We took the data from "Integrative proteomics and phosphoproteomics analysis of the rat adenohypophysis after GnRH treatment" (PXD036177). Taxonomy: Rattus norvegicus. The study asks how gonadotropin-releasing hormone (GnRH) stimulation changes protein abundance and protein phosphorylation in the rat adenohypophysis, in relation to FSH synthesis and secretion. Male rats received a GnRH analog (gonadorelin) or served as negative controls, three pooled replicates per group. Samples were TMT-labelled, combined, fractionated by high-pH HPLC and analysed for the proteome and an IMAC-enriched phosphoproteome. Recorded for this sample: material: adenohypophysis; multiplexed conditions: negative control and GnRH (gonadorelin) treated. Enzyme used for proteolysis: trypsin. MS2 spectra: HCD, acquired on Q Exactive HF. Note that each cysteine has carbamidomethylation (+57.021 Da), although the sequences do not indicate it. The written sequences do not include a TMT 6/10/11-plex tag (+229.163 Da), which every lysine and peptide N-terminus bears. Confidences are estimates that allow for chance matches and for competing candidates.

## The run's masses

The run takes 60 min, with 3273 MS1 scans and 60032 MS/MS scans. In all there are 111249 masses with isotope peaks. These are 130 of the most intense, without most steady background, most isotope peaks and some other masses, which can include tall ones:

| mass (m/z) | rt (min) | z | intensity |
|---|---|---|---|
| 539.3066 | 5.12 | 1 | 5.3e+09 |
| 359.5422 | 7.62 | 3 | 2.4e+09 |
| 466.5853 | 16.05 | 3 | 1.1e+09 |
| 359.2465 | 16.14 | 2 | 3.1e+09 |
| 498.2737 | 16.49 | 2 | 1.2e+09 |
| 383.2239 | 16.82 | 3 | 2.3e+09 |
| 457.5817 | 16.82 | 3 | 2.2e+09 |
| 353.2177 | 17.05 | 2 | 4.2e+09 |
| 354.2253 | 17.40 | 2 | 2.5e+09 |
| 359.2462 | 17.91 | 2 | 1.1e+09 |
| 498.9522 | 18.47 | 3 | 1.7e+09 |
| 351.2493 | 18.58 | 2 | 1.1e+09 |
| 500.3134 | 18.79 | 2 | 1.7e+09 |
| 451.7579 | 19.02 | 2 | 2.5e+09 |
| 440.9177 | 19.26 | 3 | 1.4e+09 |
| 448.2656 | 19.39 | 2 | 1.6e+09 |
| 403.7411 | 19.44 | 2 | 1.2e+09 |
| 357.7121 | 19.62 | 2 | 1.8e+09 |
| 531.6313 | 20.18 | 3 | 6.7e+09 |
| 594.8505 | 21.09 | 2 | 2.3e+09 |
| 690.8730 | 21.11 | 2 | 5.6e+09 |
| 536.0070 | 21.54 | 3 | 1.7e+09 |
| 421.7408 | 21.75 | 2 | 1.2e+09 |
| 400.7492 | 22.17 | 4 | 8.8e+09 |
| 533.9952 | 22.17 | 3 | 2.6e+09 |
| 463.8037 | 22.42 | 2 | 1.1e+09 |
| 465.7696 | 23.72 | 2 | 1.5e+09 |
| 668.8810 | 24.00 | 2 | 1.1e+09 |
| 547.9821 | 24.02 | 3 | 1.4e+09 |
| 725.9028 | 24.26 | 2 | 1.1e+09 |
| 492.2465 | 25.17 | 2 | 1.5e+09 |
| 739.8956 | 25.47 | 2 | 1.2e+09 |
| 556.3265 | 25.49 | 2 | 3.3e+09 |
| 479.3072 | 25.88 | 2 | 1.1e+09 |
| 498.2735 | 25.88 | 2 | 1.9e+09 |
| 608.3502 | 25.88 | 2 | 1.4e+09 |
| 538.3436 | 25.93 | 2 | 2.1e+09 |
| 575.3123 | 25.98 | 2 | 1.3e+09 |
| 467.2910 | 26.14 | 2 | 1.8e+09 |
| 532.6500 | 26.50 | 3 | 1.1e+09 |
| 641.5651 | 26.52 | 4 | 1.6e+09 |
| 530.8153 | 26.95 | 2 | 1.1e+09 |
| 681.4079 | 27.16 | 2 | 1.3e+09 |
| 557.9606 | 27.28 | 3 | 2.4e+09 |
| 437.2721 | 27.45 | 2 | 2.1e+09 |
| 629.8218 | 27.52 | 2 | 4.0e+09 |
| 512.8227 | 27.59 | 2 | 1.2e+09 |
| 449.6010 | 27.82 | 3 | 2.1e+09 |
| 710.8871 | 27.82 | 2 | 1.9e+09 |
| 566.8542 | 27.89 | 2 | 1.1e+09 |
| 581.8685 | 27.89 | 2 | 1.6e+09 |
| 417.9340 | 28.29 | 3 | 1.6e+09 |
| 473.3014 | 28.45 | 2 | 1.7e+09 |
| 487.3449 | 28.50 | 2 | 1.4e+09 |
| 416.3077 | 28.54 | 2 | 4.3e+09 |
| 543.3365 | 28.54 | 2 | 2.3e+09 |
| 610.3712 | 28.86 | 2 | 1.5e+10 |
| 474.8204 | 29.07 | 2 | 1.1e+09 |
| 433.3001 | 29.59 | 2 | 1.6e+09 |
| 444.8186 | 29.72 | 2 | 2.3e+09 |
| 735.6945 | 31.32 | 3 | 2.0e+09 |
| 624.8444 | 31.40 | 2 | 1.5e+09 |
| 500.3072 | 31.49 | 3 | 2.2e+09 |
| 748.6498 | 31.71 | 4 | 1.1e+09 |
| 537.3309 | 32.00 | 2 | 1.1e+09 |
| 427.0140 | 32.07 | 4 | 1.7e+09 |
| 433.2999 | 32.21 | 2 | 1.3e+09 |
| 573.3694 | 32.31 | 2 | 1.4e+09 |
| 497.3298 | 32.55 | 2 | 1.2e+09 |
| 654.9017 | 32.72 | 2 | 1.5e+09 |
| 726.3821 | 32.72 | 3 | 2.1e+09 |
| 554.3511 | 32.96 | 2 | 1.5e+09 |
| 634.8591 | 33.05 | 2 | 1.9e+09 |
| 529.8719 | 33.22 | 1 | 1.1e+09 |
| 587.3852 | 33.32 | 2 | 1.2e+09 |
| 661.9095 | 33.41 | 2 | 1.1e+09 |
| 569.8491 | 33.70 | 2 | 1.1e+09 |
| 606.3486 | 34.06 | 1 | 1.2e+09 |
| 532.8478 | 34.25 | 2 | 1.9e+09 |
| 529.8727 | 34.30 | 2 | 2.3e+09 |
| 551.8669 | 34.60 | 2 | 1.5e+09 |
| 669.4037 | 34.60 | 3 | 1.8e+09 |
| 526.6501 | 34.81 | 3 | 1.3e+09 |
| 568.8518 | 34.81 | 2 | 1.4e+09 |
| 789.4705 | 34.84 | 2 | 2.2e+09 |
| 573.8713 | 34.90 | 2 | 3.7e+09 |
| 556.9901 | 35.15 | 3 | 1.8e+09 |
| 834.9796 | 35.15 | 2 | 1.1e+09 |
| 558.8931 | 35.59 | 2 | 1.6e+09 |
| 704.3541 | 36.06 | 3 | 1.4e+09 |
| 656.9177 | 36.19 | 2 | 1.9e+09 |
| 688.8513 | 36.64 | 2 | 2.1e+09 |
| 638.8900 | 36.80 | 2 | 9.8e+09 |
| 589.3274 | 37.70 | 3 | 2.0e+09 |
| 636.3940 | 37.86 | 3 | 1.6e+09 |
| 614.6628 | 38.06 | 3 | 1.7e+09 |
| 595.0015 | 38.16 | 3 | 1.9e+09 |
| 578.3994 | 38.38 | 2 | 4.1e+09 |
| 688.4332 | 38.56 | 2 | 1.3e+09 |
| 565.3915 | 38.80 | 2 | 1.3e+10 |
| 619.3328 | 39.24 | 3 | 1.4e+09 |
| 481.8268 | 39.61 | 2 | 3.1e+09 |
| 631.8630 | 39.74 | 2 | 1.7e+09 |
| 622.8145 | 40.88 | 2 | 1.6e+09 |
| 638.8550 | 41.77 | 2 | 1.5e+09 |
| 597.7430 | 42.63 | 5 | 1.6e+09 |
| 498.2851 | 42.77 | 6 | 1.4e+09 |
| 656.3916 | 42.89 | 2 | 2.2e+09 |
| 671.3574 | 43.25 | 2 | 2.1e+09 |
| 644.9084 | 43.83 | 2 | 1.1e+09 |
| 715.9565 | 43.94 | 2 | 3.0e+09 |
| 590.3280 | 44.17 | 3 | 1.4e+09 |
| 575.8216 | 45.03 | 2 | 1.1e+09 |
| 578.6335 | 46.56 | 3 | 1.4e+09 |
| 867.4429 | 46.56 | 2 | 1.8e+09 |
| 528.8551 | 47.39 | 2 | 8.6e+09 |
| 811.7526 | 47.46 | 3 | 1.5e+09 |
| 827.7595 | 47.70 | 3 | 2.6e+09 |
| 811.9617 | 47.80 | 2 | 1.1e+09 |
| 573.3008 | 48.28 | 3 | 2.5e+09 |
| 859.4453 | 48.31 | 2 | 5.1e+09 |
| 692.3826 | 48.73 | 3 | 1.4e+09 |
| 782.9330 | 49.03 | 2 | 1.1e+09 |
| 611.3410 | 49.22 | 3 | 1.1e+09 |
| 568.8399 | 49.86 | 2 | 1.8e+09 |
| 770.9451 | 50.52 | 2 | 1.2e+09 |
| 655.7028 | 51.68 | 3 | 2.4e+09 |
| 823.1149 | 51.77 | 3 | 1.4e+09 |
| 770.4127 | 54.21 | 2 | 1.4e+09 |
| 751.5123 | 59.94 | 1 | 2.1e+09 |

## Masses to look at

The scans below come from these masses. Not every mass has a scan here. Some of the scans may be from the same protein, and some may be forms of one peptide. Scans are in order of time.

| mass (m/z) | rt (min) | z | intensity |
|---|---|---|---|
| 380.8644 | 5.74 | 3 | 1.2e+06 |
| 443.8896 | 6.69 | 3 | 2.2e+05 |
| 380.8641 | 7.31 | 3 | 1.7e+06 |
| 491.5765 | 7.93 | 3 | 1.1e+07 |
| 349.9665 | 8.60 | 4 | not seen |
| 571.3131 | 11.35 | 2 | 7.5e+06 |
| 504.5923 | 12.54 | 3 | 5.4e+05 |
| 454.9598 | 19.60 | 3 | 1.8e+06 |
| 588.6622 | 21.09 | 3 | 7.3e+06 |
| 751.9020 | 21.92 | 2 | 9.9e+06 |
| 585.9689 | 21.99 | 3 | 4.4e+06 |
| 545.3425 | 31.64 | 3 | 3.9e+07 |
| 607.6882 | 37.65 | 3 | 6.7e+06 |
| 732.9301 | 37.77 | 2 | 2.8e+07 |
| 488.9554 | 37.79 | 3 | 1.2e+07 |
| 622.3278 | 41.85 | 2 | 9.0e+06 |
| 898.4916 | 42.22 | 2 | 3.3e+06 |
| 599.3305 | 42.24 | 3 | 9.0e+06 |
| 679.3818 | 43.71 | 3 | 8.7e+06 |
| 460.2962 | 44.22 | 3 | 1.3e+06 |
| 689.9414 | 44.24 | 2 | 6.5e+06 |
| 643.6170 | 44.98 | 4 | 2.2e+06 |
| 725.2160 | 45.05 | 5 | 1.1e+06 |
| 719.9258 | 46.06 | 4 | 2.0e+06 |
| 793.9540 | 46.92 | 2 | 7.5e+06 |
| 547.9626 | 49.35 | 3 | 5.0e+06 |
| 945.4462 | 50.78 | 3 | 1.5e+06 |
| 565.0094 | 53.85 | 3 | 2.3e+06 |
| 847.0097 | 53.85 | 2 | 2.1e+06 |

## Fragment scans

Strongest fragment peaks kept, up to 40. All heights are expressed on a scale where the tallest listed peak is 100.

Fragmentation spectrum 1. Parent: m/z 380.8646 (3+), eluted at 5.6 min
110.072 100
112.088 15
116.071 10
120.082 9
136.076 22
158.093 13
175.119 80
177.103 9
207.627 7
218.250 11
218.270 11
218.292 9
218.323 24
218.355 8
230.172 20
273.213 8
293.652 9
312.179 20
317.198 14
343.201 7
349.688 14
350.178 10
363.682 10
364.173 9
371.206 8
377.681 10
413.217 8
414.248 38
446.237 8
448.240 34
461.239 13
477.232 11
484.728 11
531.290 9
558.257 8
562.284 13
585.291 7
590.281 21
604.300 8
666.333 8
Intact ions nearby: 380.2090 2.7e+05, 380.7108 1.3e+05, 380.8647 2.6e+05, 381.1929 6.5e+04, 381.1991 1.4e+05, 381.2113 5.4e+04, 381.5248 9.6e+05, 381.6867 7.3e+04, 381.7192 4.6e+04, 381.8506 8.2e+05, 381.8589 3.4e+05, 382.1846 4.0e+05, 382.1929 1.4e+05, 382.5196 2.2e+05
Fragment annotation:
175.119 y1 +R
317.198 y3 +AA
414.248 y4 +P
207.627 y4++
461.239 b2 +AC
590.281 b3 +E
364.173 b4++ +H
158.093 y1-NH3
273.213 a1
562.284 a3
110.072 immonium H
112.088 immonium R-NH3
230.172 whole tag
Top hit: ACEHPAAR (fair, 65%) / none of these (speculative, 35%)

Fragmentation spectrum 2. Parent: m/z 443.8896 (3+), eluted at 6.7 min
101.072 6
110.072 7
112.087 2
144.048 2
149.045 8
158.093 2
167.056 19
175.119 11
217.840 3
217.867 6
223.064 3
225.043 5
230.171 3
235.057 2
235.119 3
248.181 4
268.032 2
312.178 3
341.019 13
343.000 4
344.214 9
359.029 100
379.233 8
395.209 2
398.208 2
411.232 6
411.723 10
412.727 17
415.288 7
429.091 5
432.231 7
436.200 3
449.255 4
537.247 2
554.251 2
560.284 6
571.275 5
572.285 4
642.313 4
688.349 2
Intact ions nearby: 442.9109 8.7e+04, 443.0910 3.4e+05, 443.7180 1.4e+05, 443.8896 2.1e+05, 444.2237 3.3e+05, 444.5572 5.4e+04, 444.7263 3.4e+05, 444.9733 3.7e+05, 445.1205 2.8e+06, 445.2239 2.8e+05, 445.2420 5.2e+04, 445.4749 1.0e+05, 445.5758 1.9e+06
Fragment annotation:
175.119 y1 +R
312.178 y2 +H
571.275 y4 +QM
642.313 y5 +A
432.231 b2 +SD
560.284 b3 +Q
688.349 b4 +Q
158.093 y1-NH3
554.251 y4-NH3
101.072 immonium Q
110.072 immonium H
112.087 immonium R-NH3
230.171 whole tag
Top hit: SDQQAQMHR (firm, 99%)

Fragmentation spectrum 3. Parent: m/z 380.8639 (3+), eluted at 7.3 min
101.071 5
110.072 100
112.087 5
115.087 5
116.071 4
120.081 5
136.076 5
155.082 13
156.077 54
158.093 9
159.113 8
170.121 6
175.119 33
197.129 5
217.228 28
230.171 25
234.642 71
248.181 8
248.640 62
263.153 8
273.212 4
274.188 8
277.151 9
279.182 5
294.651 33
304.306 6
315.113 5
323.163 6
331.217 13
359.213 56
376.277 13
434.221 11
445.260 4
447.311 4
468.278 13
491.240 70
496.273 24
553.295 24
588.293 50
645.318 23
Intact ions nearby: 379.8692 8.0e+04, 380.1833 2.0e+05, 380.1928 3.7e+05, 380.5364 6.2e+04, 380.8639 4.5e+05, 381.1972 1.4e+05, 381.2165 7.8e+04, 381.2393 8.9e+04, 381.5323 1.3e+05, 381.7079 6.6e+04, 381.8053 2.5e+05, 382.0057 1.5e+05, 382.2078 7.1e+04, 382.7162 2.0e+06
Fragment annotation:
175.119 y1 +R
274.188 y2 +V
434.221 y3 +C
491.240 y4 +G
588.293 y5 +P
294.651 y5++
645.318 y6 +G
323.163 y6++
359.213 b1 +E
496.273 b2 +H
248.640 b2++
553.295 b3 +G
277.151 b3++
158.093 y1-NH3
331.217 a1
468.278 a2
155.082 int(GP)
315.113 int(PGC)
110.072 immonium H
112.087 immonium R-NH3
230.171 whole tag
Top hit: EHGPGCVR (firm, 99%)

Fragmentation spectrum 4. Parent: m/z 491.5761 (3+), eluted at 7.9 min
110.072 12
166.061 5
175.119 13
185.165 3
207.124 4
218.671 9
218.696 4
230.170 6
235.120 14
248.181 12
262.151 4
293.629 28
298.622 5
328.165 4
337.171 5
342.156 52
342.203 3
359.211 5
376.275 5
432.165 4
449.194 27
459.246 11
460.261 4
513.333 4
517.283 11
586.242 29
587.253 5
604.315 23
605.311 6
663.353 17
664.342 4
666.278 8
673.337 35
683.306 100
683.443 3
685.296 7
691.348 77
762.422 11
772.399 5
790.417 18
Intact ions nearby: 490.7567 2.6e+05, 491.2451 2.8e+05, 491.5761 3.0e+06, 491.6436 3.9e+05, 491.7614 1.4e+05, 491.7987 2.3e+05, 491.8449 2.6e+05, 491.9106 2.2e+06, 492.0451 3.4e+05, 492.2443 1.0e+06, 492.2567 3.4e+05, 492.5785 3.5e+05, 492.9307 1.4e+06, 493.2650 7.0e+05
Fragment annotation:
175.119 y1 +R
449.194 y3 +NC
293.629 y4++ +H
683.306 y5 +P
342.156 y5++
359.211 b1 +E
460.261 b2 +T
517.283 b3 +G
604.315 b4 +S
691.348 b5 +S
790.417 b6 +V
432.165 y3-NH3
666.278 y5-NH3
673.337 b5-H2O
772.399 b6-H2O
663.353 a5
762.422 a6
207.124 int(PH-CO)
235.120 int(PH)
110.072 immonium H
230.170 whole tag
Top hit: ETGSSVPHNCR (firm, 99%)

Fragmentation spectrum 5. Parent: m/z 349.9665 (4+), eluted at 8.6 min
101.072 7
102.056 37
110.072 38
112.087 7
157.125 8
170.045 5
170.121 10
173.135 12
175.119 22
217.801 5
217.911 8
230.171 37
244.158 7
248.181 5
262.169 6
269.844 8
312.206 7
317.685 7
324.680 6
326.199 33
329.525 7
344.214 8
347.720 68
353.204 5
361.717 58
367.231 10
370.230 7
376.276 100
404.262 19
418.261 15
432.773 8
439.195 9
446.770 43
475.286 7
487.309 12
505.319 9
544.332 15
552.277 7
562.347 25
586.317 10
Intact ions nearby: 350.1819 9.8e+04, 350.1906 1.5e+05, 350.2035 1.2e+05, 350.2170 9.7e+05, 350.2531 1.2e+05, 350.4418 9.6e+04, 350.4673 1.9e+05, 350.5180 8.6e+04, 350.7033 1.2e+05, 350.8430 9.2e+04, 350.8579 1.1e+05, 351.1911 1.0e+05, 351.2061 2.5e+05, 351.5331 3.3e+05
Fragment annotation:
376.276 y1 +K
505.319 y2 +E
262.169 b2++ +RH
326.199 b3++ +Q
217.801 b3+++
361.717 b4++ +A
418.261 b5++ +I
446.770 b6++ +G
487.309 y2-H2O
244.158 y2-H2O++
544.332 y3-H2O
317.685 b3-NH3++
353.204 b4-NH3++
101.072 immonium Q
102.056 immonium E
110.072 immonium H
112.087 immonium R-NH3
230.171 whole tag
Top hit: RHQAIGEK (firm, 99%)

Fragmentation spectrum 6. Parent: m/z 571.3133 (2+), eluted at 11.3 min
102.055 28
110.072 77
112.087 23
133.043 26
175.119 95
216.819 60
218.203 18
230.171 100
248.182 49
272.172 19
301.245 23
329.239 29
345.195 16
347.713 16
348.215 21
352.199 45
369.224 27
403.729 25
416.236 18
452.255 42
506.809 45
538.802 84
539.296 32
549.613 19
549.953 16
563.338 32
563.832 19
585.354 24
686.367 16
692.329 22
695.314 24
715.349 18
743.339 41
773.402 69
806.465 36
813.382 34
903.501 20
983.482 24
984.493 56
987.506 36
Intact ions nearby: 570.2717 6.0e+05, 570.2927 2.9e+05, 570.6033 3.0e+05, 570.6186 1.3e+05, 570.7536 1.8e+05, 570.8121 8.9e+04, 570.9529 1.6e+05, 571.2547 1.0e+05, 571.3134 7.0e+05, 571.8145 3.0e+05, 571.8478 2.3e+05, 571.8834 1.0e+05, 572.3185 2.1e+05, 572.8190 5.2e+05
Fragment annotation:
175.119 y1 +R
272.172 y2 +P
369.224 y3 +P
813.382 y8
329.239 b1 +V
686.367 b5
773.402 b6 +S
352.199 y3-NH3
301.245 a1
112.087 immonium R-NH3
230.171 whole tag
Top hit: VQDGGSPPR (firm, 99%)

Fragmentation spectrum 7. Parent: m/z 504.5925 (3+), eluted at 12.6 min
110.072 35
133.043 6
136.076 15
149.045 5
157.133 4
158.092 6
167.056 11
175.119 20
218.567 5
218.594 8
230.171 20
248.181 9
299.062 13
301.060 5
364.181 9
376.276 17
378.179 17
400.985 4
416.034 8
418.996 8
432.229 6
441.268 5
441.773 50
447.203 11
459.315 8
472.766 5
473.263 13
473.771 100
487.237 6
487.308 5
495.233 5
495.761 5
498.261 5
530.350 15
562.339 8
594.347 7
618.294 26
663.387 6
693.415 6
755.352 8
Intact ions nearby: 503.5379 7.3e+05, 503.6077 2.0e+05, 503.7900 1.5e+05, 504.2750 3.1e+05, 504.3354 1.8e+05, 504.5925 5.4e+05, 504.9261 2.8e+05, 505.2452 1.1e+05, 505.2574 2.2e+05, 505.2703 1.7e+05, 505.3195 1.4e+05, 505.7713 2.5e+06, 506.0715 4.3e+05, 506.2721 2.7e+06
Fragment annotation:
376.276 y1 +K
594.347 y3 +AM(ox)
618.294 b4
755.352 b5 +H
378.179 b5++
495.233 b7++ +YA
459.315 y2-CH4SO
530.350 y3-CH4SO
693.415 y4-CH4SO
110.072 immonium H
136.076 immonium Y
230.171 whole tag
Top hit: ESGN(deam)HYAM(ox)K (good, 95%)

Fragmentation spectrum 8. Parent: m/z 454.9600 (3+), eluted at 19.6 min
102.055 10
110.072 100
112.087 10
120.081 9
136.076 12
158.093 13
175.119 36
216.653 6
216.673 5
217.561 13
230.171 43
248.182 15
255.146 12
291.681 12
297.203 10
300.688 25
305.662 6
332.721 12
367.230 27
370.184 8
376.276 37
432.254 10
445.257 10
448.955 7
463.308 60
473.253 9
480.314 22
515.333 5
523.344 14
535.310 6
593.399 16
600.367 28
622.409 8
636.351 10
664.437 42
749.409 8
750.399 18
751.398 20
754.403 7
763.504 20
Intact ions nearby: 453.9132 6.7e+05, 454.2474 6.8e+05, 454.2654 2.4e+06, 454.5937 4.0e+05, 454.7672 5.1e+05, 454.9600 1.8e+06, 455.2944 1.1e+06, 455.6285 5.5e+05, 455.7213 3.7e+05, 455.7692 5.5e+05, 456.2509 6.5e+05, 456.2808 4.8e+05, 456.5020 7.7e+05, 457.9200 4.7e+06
Fragment annotation:
376.276 y1 +K
463.308 y2 +S
600.367 y3 +H
300.688 y3++
367.230 b1 +H
480.314 b2 +L
593.399 b3 +L
297.203 b3++
664.437 b4 +A
332.721 b4++
763.504 b5 +V
291.681 y3-H2O++
448.955 precursor-H2O+++
110.072 immonium H
230.171 whole tag
Top hit: HLLAVHSK (firm, 99%)

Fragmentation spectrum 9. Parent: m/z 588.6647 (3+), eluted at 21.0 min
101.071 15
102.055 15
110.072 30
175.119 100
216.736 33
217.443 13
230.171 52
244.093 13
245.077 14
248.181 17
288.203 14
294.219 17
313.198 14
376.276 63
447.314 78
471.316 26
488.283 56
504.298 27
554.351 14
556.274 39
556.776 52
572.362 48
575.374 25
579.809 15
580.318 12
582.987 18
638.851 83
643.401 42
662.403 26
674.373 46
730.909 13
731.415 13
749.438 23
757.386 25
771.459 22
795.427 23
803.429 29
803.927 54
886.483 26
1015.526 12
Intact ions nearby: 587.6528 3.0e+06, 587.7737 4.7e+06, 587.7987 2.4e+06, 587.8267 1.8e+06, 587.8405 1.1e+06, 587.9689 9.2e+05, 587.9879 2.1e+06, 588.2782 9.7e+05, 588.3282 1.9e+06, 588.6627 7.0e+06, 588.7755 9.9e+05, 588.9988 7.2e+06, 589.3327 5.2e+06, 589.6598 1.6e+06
Fragment annotation:
175.119 y1 +R
488.283 y4 +AIE
757.386 y7 +GPD
294.219 b1++ +K
504.298 b4++ +YQE
638.851 b7++ +GPD
674.373 b8++ +A
730.909 b9++ +I
795.427 b10++ +E
582.987 precursor-NH3+++
101.071 immonium Q
102.055 immonium E
230.171 whole tag
731.415 b9++ M+1
Top hit: KYQEGPDAIER (firm, 99%)

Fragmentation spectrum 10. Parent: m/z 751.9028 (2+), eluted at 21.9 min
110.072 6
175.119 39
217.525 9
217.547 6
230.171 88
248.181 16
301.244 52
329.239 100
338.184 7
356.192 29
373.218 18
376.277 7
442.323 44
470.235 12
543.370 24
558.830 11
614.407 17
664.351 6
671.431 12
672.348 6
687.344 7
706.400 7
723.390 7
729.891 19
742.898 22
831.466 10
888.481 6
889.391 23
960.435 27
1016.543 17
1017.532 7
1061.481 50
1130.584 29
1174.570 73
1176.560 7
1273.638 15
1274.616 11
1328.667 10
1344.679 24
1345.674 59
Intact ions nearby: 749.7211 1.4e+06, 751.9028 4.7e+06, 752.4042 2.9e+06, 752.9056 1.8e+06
Fragment annotation:
175.119 y1 +R
373.218 y3 +PT
672.348 y6 +GQN
889.391 y8 +GC
960.435 y9 +A
1061.481 y10 +T
1174.570 y11 +L
329.239 b1 +V
442.323 b2 +L
543.370 b3 +T
614.407 b4 +A
671.431 b5 +G
831.466 b6 +C
888.481 b7 +G
1016.543 b8 +Q
1130.584 b9 +N
1328.667 b11 +PT
356.192 y3-NH3
470.235 y4-NH3
301.244 a1
742.898 precursor-H2O++
230.171 whole tag
Top hit: VLTAGCGQNPTR (firm, 99%)

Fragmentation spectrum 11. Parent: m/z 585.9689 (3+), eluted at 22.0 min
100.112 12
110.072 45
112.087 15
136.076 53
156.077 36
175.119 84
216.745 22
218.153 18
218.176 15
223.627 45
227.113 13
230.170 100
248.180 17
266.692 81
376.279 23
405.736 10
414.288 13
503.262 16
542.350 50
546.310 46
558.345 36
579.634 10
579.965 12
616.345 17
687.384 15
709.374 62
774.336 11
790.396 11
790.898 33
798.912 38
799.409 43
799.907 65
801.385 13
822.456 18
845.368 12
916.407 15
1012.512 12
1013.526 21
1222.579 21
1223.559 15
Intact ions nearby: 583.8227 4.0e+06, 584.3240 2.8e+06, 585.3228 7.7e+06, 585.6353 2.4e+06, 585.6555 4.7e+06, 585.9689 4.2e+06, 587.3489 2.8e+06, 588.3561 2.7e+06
Fragment annotation:
175.119 y1 +R
223.627 y3++ +RD
546.310 b4
709.374 b5 +Y
822.456 b6 +L
790.898 b13++
774.336 y6-NH3
916.407 y8-NH3
579.634 precursor-H2O+++
579.965 precursor-NH3+++
112.087 immonium R-NH3
136.076 immonium Y
230.170 whole tag
Top hit: ASSAYLAATEDRDR with an M+1 precursor (fair, 80%) / none of these (speculative, 20%)

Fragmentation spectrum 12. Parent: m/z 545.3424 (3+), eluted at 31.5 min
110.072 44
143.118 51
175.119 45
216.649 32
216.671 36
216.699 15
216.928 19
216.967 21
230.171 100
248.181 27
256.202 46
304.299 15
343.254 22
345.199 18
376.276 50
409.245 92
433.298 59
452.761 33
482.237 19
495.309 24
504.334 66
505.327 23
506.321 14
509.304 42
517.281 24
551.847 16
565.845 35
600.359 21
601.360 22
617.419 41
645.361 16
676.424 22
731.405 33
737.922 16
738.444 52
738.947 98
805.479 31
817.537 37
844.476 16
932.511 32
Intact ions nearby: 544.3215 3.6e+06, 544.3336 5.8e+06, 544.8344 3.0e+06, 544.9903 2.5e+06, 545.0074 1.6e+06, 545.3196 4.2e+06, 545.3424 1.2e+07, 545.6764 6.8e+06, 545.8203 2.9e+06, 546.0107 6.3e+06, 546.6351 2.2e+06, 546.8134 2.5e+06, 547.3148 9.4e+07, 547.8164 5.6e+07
Fragment annotation:
376.276 y1 +K
433.298 y2 +G
504.334 y3 +A
617.419 y4 +L
817.537 y6 +SL
345.199 b1 +D
409.245 b3++ +KD
452.761 b4++ +S
509.304 b5++ +L
565.845 b6++ +L
601.360 b7++ +A
230.171 whole tag
Top hit: DKDSLLAGK (firm, 99%)

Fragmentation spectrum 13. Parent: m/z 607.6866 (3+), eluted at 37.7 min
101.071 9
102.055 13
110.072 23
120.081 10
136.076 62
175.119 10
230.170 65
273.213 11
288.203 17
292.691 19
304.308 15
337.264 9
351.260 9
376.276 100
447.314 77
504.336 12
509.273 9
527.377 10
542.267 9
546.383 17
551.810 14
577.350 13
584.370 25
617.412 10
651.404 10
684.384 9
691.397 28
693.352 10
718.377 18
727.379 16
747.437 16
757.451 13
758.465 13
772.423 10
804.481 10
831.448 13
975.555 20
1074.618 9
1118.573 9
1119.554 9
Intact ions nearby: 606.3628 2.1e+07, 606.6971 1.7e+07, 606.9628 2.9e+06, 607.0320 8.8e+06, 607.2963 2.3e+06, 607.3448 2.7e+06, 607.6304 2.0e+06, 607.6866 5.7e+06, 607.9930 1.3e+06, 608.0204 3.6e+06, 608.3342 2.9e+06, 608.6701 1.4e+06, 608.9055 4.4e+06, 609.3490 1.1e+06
Fragment annotation:
376.276 y1 +K
447.314 y2 +A
584.370 y3 +H
292.691 y3++
747.437 y4 +Y
577.350 b3 +ALY
691.397 b4 +N
804.481 b5 +I
975.555 b7 +GN
1074.618 b8 +V
273.213 a1
110.072 immonium H
136.076 immonium Y
230.170 whole tag
Top hit: ALYNIGNVYHAK (tentative, 60%) / ALYNLGNVYHAK (speculative, 35%)
Mass alone cannot separate the I and L versions.

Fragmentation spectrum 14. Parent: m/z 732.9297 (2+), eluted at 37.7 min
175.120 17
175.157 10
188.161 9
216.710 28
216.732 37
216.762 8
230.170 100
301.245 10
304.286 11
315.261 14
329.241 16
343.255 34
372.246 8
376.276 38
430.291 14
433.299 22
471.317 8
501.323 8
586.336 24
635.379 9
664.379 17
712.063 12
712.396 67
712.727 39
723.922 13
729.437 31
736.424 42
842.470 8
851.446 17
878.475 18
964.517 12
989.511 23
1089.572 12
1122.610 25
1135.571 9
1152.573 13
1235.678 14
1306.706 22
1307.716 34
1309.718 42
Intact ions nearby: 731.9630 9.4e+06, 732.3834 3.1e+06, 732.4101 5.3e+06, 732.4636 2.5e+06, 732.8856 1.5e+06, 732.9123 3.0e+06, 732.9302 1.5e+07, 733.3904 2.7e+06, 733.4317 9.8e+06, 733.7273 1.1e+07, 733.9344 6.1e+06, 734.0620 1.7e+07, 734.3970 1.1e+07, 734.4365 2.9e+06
Fragment annotation:
376.276 y1 +K
635.379 y3 +CV
736.424 y4 +T
851.446 y5 +D
964.517 y6 +L
1122.610 y8 +SA
343.255 b1 +I
430.291 b2 +S
501.323 b3 +A
729.437 b5 +LD
1089.572 b8 +TCV
315.261 a1
723.922 precursor-H2O++
230.170 whole tag
Top hit: ISALDTCVK (firm, 99%)

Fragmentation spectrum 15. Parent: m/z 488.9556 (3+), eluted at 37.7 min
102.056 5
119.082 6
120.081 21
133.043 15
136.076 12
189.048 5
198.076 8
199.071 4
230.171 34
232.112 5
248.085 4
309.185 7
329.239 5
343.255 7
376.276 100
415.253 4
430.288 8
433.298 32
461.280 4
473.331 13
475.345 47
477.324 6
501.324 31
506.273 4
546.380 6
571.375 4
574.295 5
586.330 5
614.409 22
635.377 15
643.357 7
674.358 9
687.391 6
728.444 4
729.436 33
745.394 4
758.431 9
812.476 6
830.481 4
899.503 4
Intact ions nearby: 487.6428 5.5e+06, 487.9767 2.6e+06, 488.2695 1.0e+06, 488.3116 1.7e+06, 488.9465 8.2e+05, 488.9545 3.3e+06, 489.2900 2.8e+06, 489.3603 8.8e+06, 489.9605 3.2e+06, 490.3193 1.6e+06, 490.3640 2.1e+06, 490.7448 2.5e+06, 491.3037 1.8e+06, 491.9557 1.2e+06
Same neutral mass as scan 14, at another charge and at about the same time. The peaks in common include scan 14's b1, b2, b3, b5, y1 and y3.
Fragment annotation:
376.276 y1 +K
475.345 y2 +V
635.377 y3 +C
343.255 b1 +I
430.288 b2 +S
501.324 b3 +A
614.409 b4 +L
729.436 b5 +D
830.481 b6 +T
812.476 b6-H2O
473.331 a3
133.043 immonium C(cam)
230.171 whole tag
Top hit: ISALDTCVK (firm, 99%)

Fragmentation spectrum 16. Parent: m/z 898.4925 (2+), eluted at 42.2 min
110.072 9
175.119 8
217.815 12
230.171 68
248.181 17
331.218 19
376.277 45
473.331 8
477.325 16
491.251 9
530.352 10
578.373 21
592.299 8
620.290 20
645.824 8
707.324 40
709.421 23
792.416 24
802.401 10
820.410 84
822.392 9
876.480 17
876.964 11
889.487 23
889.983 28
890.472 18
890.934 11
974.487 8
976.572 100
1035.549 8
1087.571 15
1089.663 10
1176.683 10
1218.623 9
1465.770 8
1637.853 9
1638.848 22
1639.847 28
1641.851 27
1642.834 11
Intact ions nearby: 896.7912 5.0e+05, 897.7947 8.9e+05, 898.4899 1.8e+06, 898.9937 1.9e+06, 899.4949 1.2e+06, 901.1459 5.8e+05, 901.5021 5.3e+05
Fragment annotation:
376.277 y1 +K
477.325 y2 +T
578.373 y3 +T
709.421 y4 +M
976.572 y7 +PGI
1089.663 y8 +L
1176.683 y9 +S
1465.770 y11 +CE
331.218 b1 +T
491.251 b2 +C
620.290 b3 +E
707.324 b4 +S
820.410 b5 +L
974.487 b7 +PG
1087.571 b8 +I
1218.623 b9 +M
802.401 b5-H2O
592.299 a3
792.416 a5
889.487 precursor-H2O++
889.983 precursor-NH3++
230.171 whole tag
Top hit: TCESLPGIMTTK (firm, 99%)

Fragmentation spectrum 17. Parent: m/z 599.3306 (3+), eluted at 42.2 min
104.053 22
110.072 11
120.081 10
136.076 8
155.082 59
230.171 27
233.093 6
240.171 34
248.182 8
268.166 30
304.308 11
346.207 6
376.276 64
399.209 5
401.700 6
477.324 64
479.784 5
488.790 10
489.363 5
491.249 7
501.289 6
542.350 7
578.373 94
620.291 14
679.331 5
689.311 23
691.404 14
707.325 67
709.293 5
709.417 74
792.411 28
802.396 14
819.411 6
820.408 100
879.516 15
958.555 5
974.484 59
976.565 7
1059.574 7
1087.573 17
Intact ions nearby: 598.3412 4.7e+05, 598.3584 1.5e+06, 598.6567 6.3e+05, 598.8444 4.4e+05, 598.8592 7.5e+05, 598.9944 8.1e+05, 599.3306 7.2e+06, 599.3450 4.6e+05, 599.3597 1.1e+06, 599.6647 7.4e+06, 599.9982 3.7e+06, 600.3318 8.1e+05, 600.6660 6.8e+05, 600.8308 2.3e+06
The same neutral mass as scan 16, in a different charge state and at about the same time. The peaks in common include scan 16's b5, b7, b8, y1, y2, y3, y4 and y7.
Fragment annotation:
376.276 y1 +K
477.324 y2 +T
578.373 y3 +T
709.417 y4 +M
879.516 y6 +GI
976.565 y7 +P
488.790 y7++
491.249 b2 +TC
620.291 b3 +E
707.325 b4 +S
820.408 b5 +L
974.484 b7 +PG
1087.573 b8 +I
691.404 y4-H2O
346.207 y4-H2O++
958.555 y7-H2O
479.784 y7-H2O++
689.311 b4-H2O
802.396 b5-H2O
679.331 a4
792.411 a5
1059.574 a8
155.082 int(PG)
233.093 int(MT)
268.166 int(LPG)
399.209 int(PGIM)
104.053 immonium M
230.171 whole tag
Top hit: TCESLPGIMTTK (firm, 99%)

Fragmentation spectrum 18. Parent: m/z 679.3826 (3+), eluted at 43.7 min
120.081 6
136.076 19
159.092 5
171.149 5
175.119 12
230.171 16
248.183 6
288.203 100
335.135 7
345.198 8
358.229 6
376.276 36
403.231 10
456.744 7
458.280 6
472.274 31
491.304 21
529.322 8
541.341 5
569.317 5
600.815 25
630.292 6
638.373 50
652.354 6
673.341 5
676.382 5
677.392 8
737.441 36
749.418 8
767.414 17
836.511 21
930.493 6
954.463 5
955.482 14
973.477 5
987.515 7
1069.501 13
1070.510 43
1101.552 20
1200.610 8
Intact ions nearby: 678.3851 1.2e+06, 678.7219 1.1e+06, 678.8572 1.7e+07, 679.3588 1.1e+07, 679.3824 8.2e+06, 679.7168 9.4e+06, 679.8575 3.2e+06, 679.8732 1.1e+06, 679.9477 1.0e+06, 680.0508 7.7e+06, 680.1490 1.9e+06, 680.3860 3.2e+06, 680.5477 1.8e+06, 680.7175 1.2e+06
Fragment annotation:
376.276 y1 +K
491.304 y2 +D
638.373 y3 +F
737.441 y4 +V
836.511 y5 +V
358.229 b1 +Q
472.274 b2 +N
569.317 b3 +P
930.493 b6 +PTY
987.515 b7 +G
1101.552 b8 +N
1200.610 b9 +V
749.418 b5-H2O
335.135 int(YGN)
630.292 int(PPTYGN)
120.081 immonium F
136.076 immonium Y
230.171 whole tag
Top hit: QNPPTYGNVVVFDK (firm, 99%)

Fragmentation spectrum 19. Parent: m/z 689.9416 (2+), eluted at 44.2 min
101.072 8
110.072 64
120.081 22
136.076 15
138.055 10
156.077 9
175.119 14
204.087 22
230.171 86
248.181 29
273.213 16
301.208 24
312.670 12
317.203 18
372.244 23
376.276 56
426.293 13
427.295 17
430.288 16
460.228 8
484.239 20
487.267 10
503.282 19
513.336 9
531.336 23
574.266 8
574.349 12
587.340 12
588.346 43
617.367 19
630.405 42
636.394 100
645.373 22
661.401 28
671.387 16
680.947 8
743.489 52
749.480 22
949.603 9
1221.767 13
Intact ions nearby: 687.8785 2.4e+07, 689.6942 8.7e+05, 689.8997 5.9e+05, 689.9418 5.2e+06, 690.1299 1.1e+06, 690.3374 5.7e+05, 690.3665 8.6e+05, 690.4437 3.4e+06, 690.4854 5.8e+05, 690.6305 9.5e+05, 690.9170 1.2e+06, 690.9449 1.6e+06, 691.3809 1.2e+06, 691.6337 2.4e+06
Fragment annotation:
376.276 y1 +K
636.394 y3 +PY
749.480 y4 +I
949.603 y6 +TV
317.203 b1 +S
430.288 b2 +L
531.336 b3 +T
630.405 b4 +V
743.489 b5 +I
427.295 int(LTVI)
136.076 immonium Y
230.171 whole tag
Top hit: SLTVIPYK (firm, 99%)

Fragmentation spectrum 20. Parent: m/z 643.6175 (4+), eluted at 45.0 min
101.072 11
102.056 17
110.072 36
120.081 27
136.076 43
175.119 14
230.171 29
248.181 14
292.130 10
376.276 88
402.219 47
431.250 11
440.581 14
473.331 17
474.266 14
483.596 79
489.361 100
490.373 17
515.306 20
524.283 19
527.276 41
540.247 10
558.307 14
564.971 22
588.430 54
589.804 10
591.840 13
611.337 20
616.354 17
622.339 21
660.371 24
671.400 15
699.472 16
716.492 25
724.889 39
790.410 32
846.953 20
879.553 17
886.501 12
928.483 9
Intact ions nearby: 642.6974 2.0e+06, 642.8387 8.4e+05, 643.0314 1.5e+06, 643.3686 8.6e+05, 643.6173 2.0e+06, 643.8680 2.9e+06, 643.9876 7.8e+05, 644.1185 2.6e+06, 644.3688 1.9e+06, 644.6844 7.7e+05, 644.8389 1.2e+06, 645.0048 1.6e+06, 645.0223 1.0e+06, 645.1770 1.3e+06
Fragment annotation:
376.276 y1 +K
489.361 y2 +I
588.430 y3 +V
716.492 y4 +Q
879.553 y5 +Y
402.219 b2 +GD
515.306 b3 +I
671.400 b4 +R
591.840 b9++
660.371 b10++ +H
440.581 b10+++
724.889 b11++ +E
483.596 b11+++
790.410 b12++ +M
527.276 b12+++
846.953 b13++ +L
564.971 b13+++
928.483 b14++ +Y
292.130 int(YQ)
101.072 immonium Q
102.056 immonium E
110.072 immonium H
136.076 immonium Y
230.171 whole tag
Top hit: GDIRPAIETHEMLYQVIK (firm, 99%)

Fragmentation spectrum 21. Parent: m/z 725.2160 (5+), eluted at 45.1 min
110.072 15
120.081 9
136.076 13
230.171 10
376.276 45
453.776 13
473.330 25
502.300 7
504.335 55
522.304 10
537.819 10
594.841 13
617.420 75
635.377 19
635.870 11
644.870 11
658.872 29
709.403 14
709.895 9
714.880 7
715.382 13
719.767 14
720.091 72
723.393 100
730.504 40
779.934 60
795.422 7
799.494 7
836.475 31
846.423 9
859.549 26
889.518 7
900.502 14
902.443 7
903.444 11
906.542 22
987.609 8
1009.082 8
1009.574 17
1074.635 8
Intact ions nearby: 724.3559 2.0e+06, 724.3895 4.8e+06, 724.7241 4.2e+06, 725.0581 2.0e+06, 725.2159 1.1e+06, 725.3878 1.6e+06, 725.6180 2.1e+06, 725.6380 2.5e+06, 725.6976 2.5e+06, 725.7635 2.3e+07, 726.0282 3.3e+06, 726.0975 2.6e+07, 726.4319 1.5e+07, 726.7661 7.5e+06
Fragment annotation: none
Top hit: unidentified
A peptide near this m/z would explain some peaks: RIPYFPANQEILQK (3+), giving y1 376.276, y2 504.335, y3 617.420, y4 730.504, y5 859.549, b5 906.542, y6 987.609, b7 1074.635

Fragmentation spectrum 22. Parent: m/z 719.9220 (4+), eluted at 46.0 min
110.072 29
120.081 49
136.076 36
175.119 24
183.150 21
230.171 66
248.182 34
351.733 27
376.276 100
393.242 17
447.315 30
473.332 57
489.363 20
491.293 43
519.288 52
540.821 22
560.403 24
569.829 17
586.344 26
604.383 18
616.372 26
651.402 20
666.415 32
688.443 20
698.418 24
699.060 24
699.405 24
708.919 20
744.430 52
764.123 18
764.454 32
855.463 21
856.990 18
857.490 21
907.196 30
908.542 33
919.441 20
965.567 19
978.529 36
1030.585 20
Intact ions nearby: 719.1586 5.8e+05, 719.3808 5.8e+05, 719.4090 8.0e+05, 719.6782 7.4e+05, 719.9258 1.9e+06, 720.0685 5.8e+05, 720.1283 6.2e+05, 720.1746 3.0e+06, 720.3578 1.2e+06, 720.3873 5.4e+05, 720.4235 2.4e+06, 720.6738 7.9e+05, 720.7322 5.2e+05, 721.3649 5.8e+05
Fragment annotation:
376.276 y1 +K
473.332 y2 +P
1030.585 y7
351.733 b2++ +KN(deam)
519.288 b5++ +GYD
616.372 b10+++
136.076 immonium Y
230.171 whole tag
Top hit: KN(deam)GYDLPEKLPESLMPK (tentative, 60%) / none of these (tentative, 40%)

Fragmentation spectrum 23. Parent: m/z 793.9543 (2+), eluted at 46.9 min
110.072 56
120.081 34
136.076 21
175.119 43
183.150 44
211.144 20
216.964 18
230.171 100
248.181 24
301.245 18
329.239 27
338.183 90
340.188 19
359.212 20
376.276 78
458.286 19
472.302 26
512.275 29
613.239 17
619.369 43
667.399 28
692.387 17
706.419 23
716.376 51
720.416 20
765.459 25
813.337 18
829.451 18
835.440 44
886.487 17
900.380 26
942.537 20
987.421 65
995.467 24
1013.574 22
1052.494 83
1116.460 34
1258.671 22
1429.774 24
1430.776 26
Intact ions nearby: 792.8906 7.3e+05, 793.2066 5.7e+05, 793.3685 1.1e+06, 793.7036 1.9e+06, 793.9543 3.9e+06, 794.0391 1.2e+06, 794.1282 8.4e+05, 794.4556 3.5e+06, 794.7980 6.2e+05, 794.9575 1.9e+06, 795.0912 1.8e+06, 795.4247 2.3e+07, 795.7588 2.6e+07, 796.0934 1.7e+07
Fragment annotation:
175.119 y1 +R
1258.671 y11
329.239 b1 +V
458.286 b2 +E
716.376 b4 +EE
829.451 b5 +L
942.537 b6 +L
1013.574 b7 +A
301.245 a1
230.171 whole tag
Top hit: VEEELLALQTGR (firm, 99%)
Probably mixed in: ELFTDCGPLESSSLCDYR (3+), giving y2 338.183, y4 613.239, b3 619.369, b4 720.416, b5 835.440, y8 987.421, b6 995.467, b7 1052.494, y9 1116.460

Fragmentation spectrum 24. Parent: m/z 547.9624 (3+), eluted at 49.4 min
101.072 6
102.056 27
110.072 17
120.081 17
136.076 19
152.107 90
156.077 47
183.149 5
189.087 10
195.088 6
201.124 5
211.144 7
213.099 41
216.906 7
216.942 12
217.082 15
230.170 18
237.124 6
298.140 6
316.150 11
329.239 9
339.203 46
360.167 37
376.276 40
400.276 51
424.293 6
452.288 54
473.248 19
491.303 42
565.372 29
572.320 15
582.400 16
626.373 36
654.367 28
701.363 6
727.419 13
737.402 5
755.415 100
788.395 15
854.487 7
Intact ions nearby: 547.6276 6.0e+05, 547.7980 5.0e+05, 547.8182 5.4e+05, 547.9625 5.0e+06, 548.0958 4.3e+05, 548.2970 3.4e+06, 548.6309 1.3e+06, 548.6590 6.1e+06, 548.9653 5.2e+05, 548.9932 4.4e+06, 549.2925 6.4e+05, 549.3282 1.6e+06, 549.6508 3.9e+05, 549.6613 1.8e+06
Fragment annotation:
156.077 y1 +H
213.099 y2 +G
360.167 y3 +F
473.248 y4 +I
572.320 y5 +V
701.363 y6 +E
788.395 y7 +S
329.239 b1 +V
400.276 b2 +A
626.373 b4 +PE
755.415 b5 +E
854.487 b6 +V
195.088 y2-H2O
737.402 b5-H2O
727.419 a5
189.087 int(SE-CO)
217.082 int(SE)
298.140 int(APE)
316.150 int(EVS)
102.056 immonium E
110.072 immonium H
120.081 immonium F
230.170 whole tag
Top hit: VAPEEVSEVIFGH (firm, 99%)

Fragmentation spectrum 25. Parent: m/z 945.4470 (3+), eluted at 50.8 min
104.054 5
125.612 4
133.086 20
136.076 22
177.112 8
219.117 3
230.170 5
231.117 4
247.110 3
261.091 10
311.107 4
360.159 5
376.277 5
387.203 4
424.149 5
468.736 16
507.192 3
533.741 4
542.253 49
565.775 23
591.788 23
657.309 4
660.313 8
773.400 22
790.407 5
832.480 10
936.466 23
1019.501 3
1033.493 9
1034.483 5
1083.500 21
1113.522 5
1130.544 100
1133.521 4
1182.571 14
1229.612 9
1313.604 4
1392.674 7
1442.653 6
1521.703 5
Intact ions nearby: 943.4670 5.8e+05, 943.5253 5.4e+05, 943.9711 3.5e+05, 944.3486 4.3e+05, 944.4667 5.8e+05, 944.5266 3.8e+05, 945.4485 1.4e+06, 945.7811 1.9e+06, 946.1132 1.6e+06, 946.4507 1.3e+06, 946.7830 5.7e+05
Fragment annotation:
790.407 y6
1033.493 y9 +GGE
1130.544 y10 +P
565.775 y10++
1229.612 y11 +V
1392.674 y12 +Y
660.313 b4
773.400 b5 +L
936.466 b6 +Y
1083.500 b7 +M(ox)
1182.571 b8 +V
1313.604 b9 +M
1442.653 b10 +E
1113.522 y10-NH3
1019.501 b7-CH4SO
219.117 int(M(ox)V-CO)
231.117 int(VM)
247.110 int(M(ox)V)
261.091 int(ME)
311.107 int(YM(ox))
360.159 int(VME)
507.192 int(M(ox)VME)
104.054 immonium M
136.076 immonium Y
230.170 whole tag
Top hit: DNSNLYM(ox)VMEYVPGGEMFSHLR (firm, 99%)

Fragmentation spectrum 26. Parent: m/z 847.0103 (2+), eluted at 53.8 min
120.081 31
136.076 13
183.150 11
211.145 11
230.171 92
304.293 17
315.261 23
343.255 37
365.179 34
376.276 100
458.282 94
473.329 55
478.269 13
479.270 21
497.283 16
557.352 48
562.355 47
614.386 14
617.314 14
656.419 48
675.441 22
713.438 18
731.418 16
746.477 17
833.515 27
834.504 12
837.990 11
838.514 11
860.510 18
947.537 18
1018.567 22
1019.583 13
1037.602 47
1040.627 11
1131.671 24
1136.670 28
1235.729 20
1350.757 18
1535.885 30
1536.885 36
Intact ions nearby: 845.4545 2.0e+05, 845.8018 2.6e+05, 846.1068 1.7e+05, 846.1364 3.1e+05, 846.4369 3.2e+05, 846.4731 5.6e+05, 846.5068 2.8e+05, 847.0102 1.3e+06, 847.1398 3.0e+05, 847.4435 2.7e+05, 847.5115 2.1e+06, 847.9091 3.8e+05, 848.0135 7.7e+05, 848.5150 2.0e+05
Fragment annotation:
376.276 y1 +K
562.355 y2 +W
675.441 y3 +L
746.477 y4 +A
833.515 y5 +S
1037.602 y7 +GF
1136.670 y8 +V
1235.729 y9 +V
1350.757 y10 +D
343.255 b1 +I
458.282 b2 +D
557.352 b3 +V
656.419 b4 +V
713.438 b5 +G
860.510 b6 +F
947.537 b7 +S
1018.567 b8 +A
1131.671 b9 +L
1019.583 y7-H2O
315.261 a1
120.081 immonium F
230.171 whole tag
Top hit: IDVVGFSALWK (firm, 99%)

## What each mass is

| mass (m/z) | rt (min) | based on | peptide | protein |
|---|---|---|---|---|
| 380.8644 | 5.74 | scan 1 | ACEHPAAR (uncertain) | Tbc1d2, if the peptide is right |
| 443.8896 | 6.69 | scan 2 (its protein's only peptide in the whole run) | SDQQAQMHR | Tnrc6a (rests on one peptide) |
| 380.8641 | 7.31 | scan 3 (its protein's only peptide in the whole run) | EHGPGCVR | Nkain3 (rests on one peptide) |
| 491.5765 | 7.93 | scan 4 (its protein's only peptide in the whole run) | ETGSSVPHNCR | Rnase4 (rests on one peptide) |
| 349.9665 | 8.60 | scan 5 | RHQAIGEK | Taok2 (or a close relative) |
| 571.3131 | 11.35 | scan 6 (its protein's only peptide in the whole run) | VQDGGSPPR | Pcdh1 (rests on one peptide) |
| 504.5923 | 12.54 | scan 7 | ESGN(deam)HYAM(ox)K | Prkaca |
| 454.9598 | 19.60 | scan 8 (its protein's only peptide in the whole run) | HLLAVHSK | Zfx (rests on one peptide) |
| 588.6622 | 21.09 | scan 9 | KYQEGPDAIER | Gpsm1 |
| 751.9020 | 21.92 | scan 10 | VLTAGCGQNPTR | Acat2 |
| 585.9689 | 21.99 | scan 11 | ASSAYLAATEDRDR with an M+1 precursor (uncertain) | Tbc1d2, if the peptide is right |
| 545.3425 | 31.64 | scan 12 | DKDSLLAGK | Plvap |
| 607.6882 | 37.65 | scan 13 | ALYNIGNVYHAK (I or L uncertain) | Gpsm1 |
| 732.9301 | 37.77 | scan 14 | ISALDTCVK | Plvap |
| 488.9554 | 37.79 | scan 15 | ISALDTCVK | Plvap |
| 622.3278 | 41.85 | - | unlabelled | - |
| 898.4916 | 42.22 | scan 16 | TCESLPGIMTTK | Plvap |
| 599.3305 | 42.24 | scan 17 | TCESLPGIMTTK | Plvap |
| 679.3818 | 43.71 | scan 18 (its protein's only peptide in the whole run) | QNPPTYGNVVVFDK | C1qa (rests on one peptide) |
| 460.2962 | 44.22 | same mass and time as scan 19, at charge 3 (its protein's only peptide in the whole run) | SLTVIPYK | Nol11 (rests on one peptide) |
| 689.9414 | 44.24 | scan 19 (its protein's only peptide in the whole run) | SLTVIPYK | Nol11 (rests on one peptide) |
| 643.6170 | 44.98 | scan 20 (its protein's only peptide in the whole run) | GDIRPAIETHEMLYQVIK | Edem3 (rests on one peptide) |
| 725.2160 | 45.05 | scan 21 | unlabelled | - |
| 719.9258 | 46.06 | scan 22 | KN(deam)GYDLPEKLPESLMPK (uncertain) | Reps1, if the peptide is right |
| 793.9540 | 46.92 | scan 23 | VEEELLALQTGR | Taok2 (or a close relative) |
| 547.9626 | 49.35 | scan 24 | VAPEEVSEVIFGH | Acat2 |
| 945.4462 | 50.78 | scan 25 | DNSNLYM(ox)VMEYVPGGEMFSHLR | Prkaca (or a close relative) |
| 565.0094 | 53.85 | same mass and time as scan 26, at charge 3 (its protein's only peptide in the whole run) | IDVVGFSALWK | Pef1 (rests on one peptide) |
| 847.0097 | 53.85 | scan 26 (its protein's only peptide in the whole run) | IDVVGFSALWK | Pef1 (rests on one peptide) |

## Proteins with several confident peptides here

- Scans 5 and 23: 2 peptides of Isoform 2 of Serine/threonine-protein kinase TAO2 (Taok2, Q9JLS3-2). These scans cover residues 553-560 and 885-896 of its 1056 residues. Each could also come from a close relative.
- Scans 7 and 25: 2 peptides of cAMP-dependent protein kinase catalytic subunit alpha (Prkaca, P27791). These scans cover residues 65-73 and 113-134 of its 351 residues. 1 of the peptides could also come from a close relative.
- Scans 9 and 13: 2 peptides of G-protein-signaling modulator 1 (Gpsm1, Q9R080). These scans cover residues 148-159 and 451-461 of its 673 residues.
- Scans 10 and 24: 2 peptides of Acetyl-CoA acetyltransferase, cytosolic (Acat2, Q5XI22). These scans cover residues 47-71 of its 397 residues.
- Scans 12, 14, 15, 16 and 17: 3 peptides of Plasmalemma vesicle-associated protein (Plvap, Q9WV78). These scans cover residues 181-189, 268-279 and 380-388 of its 438 residues.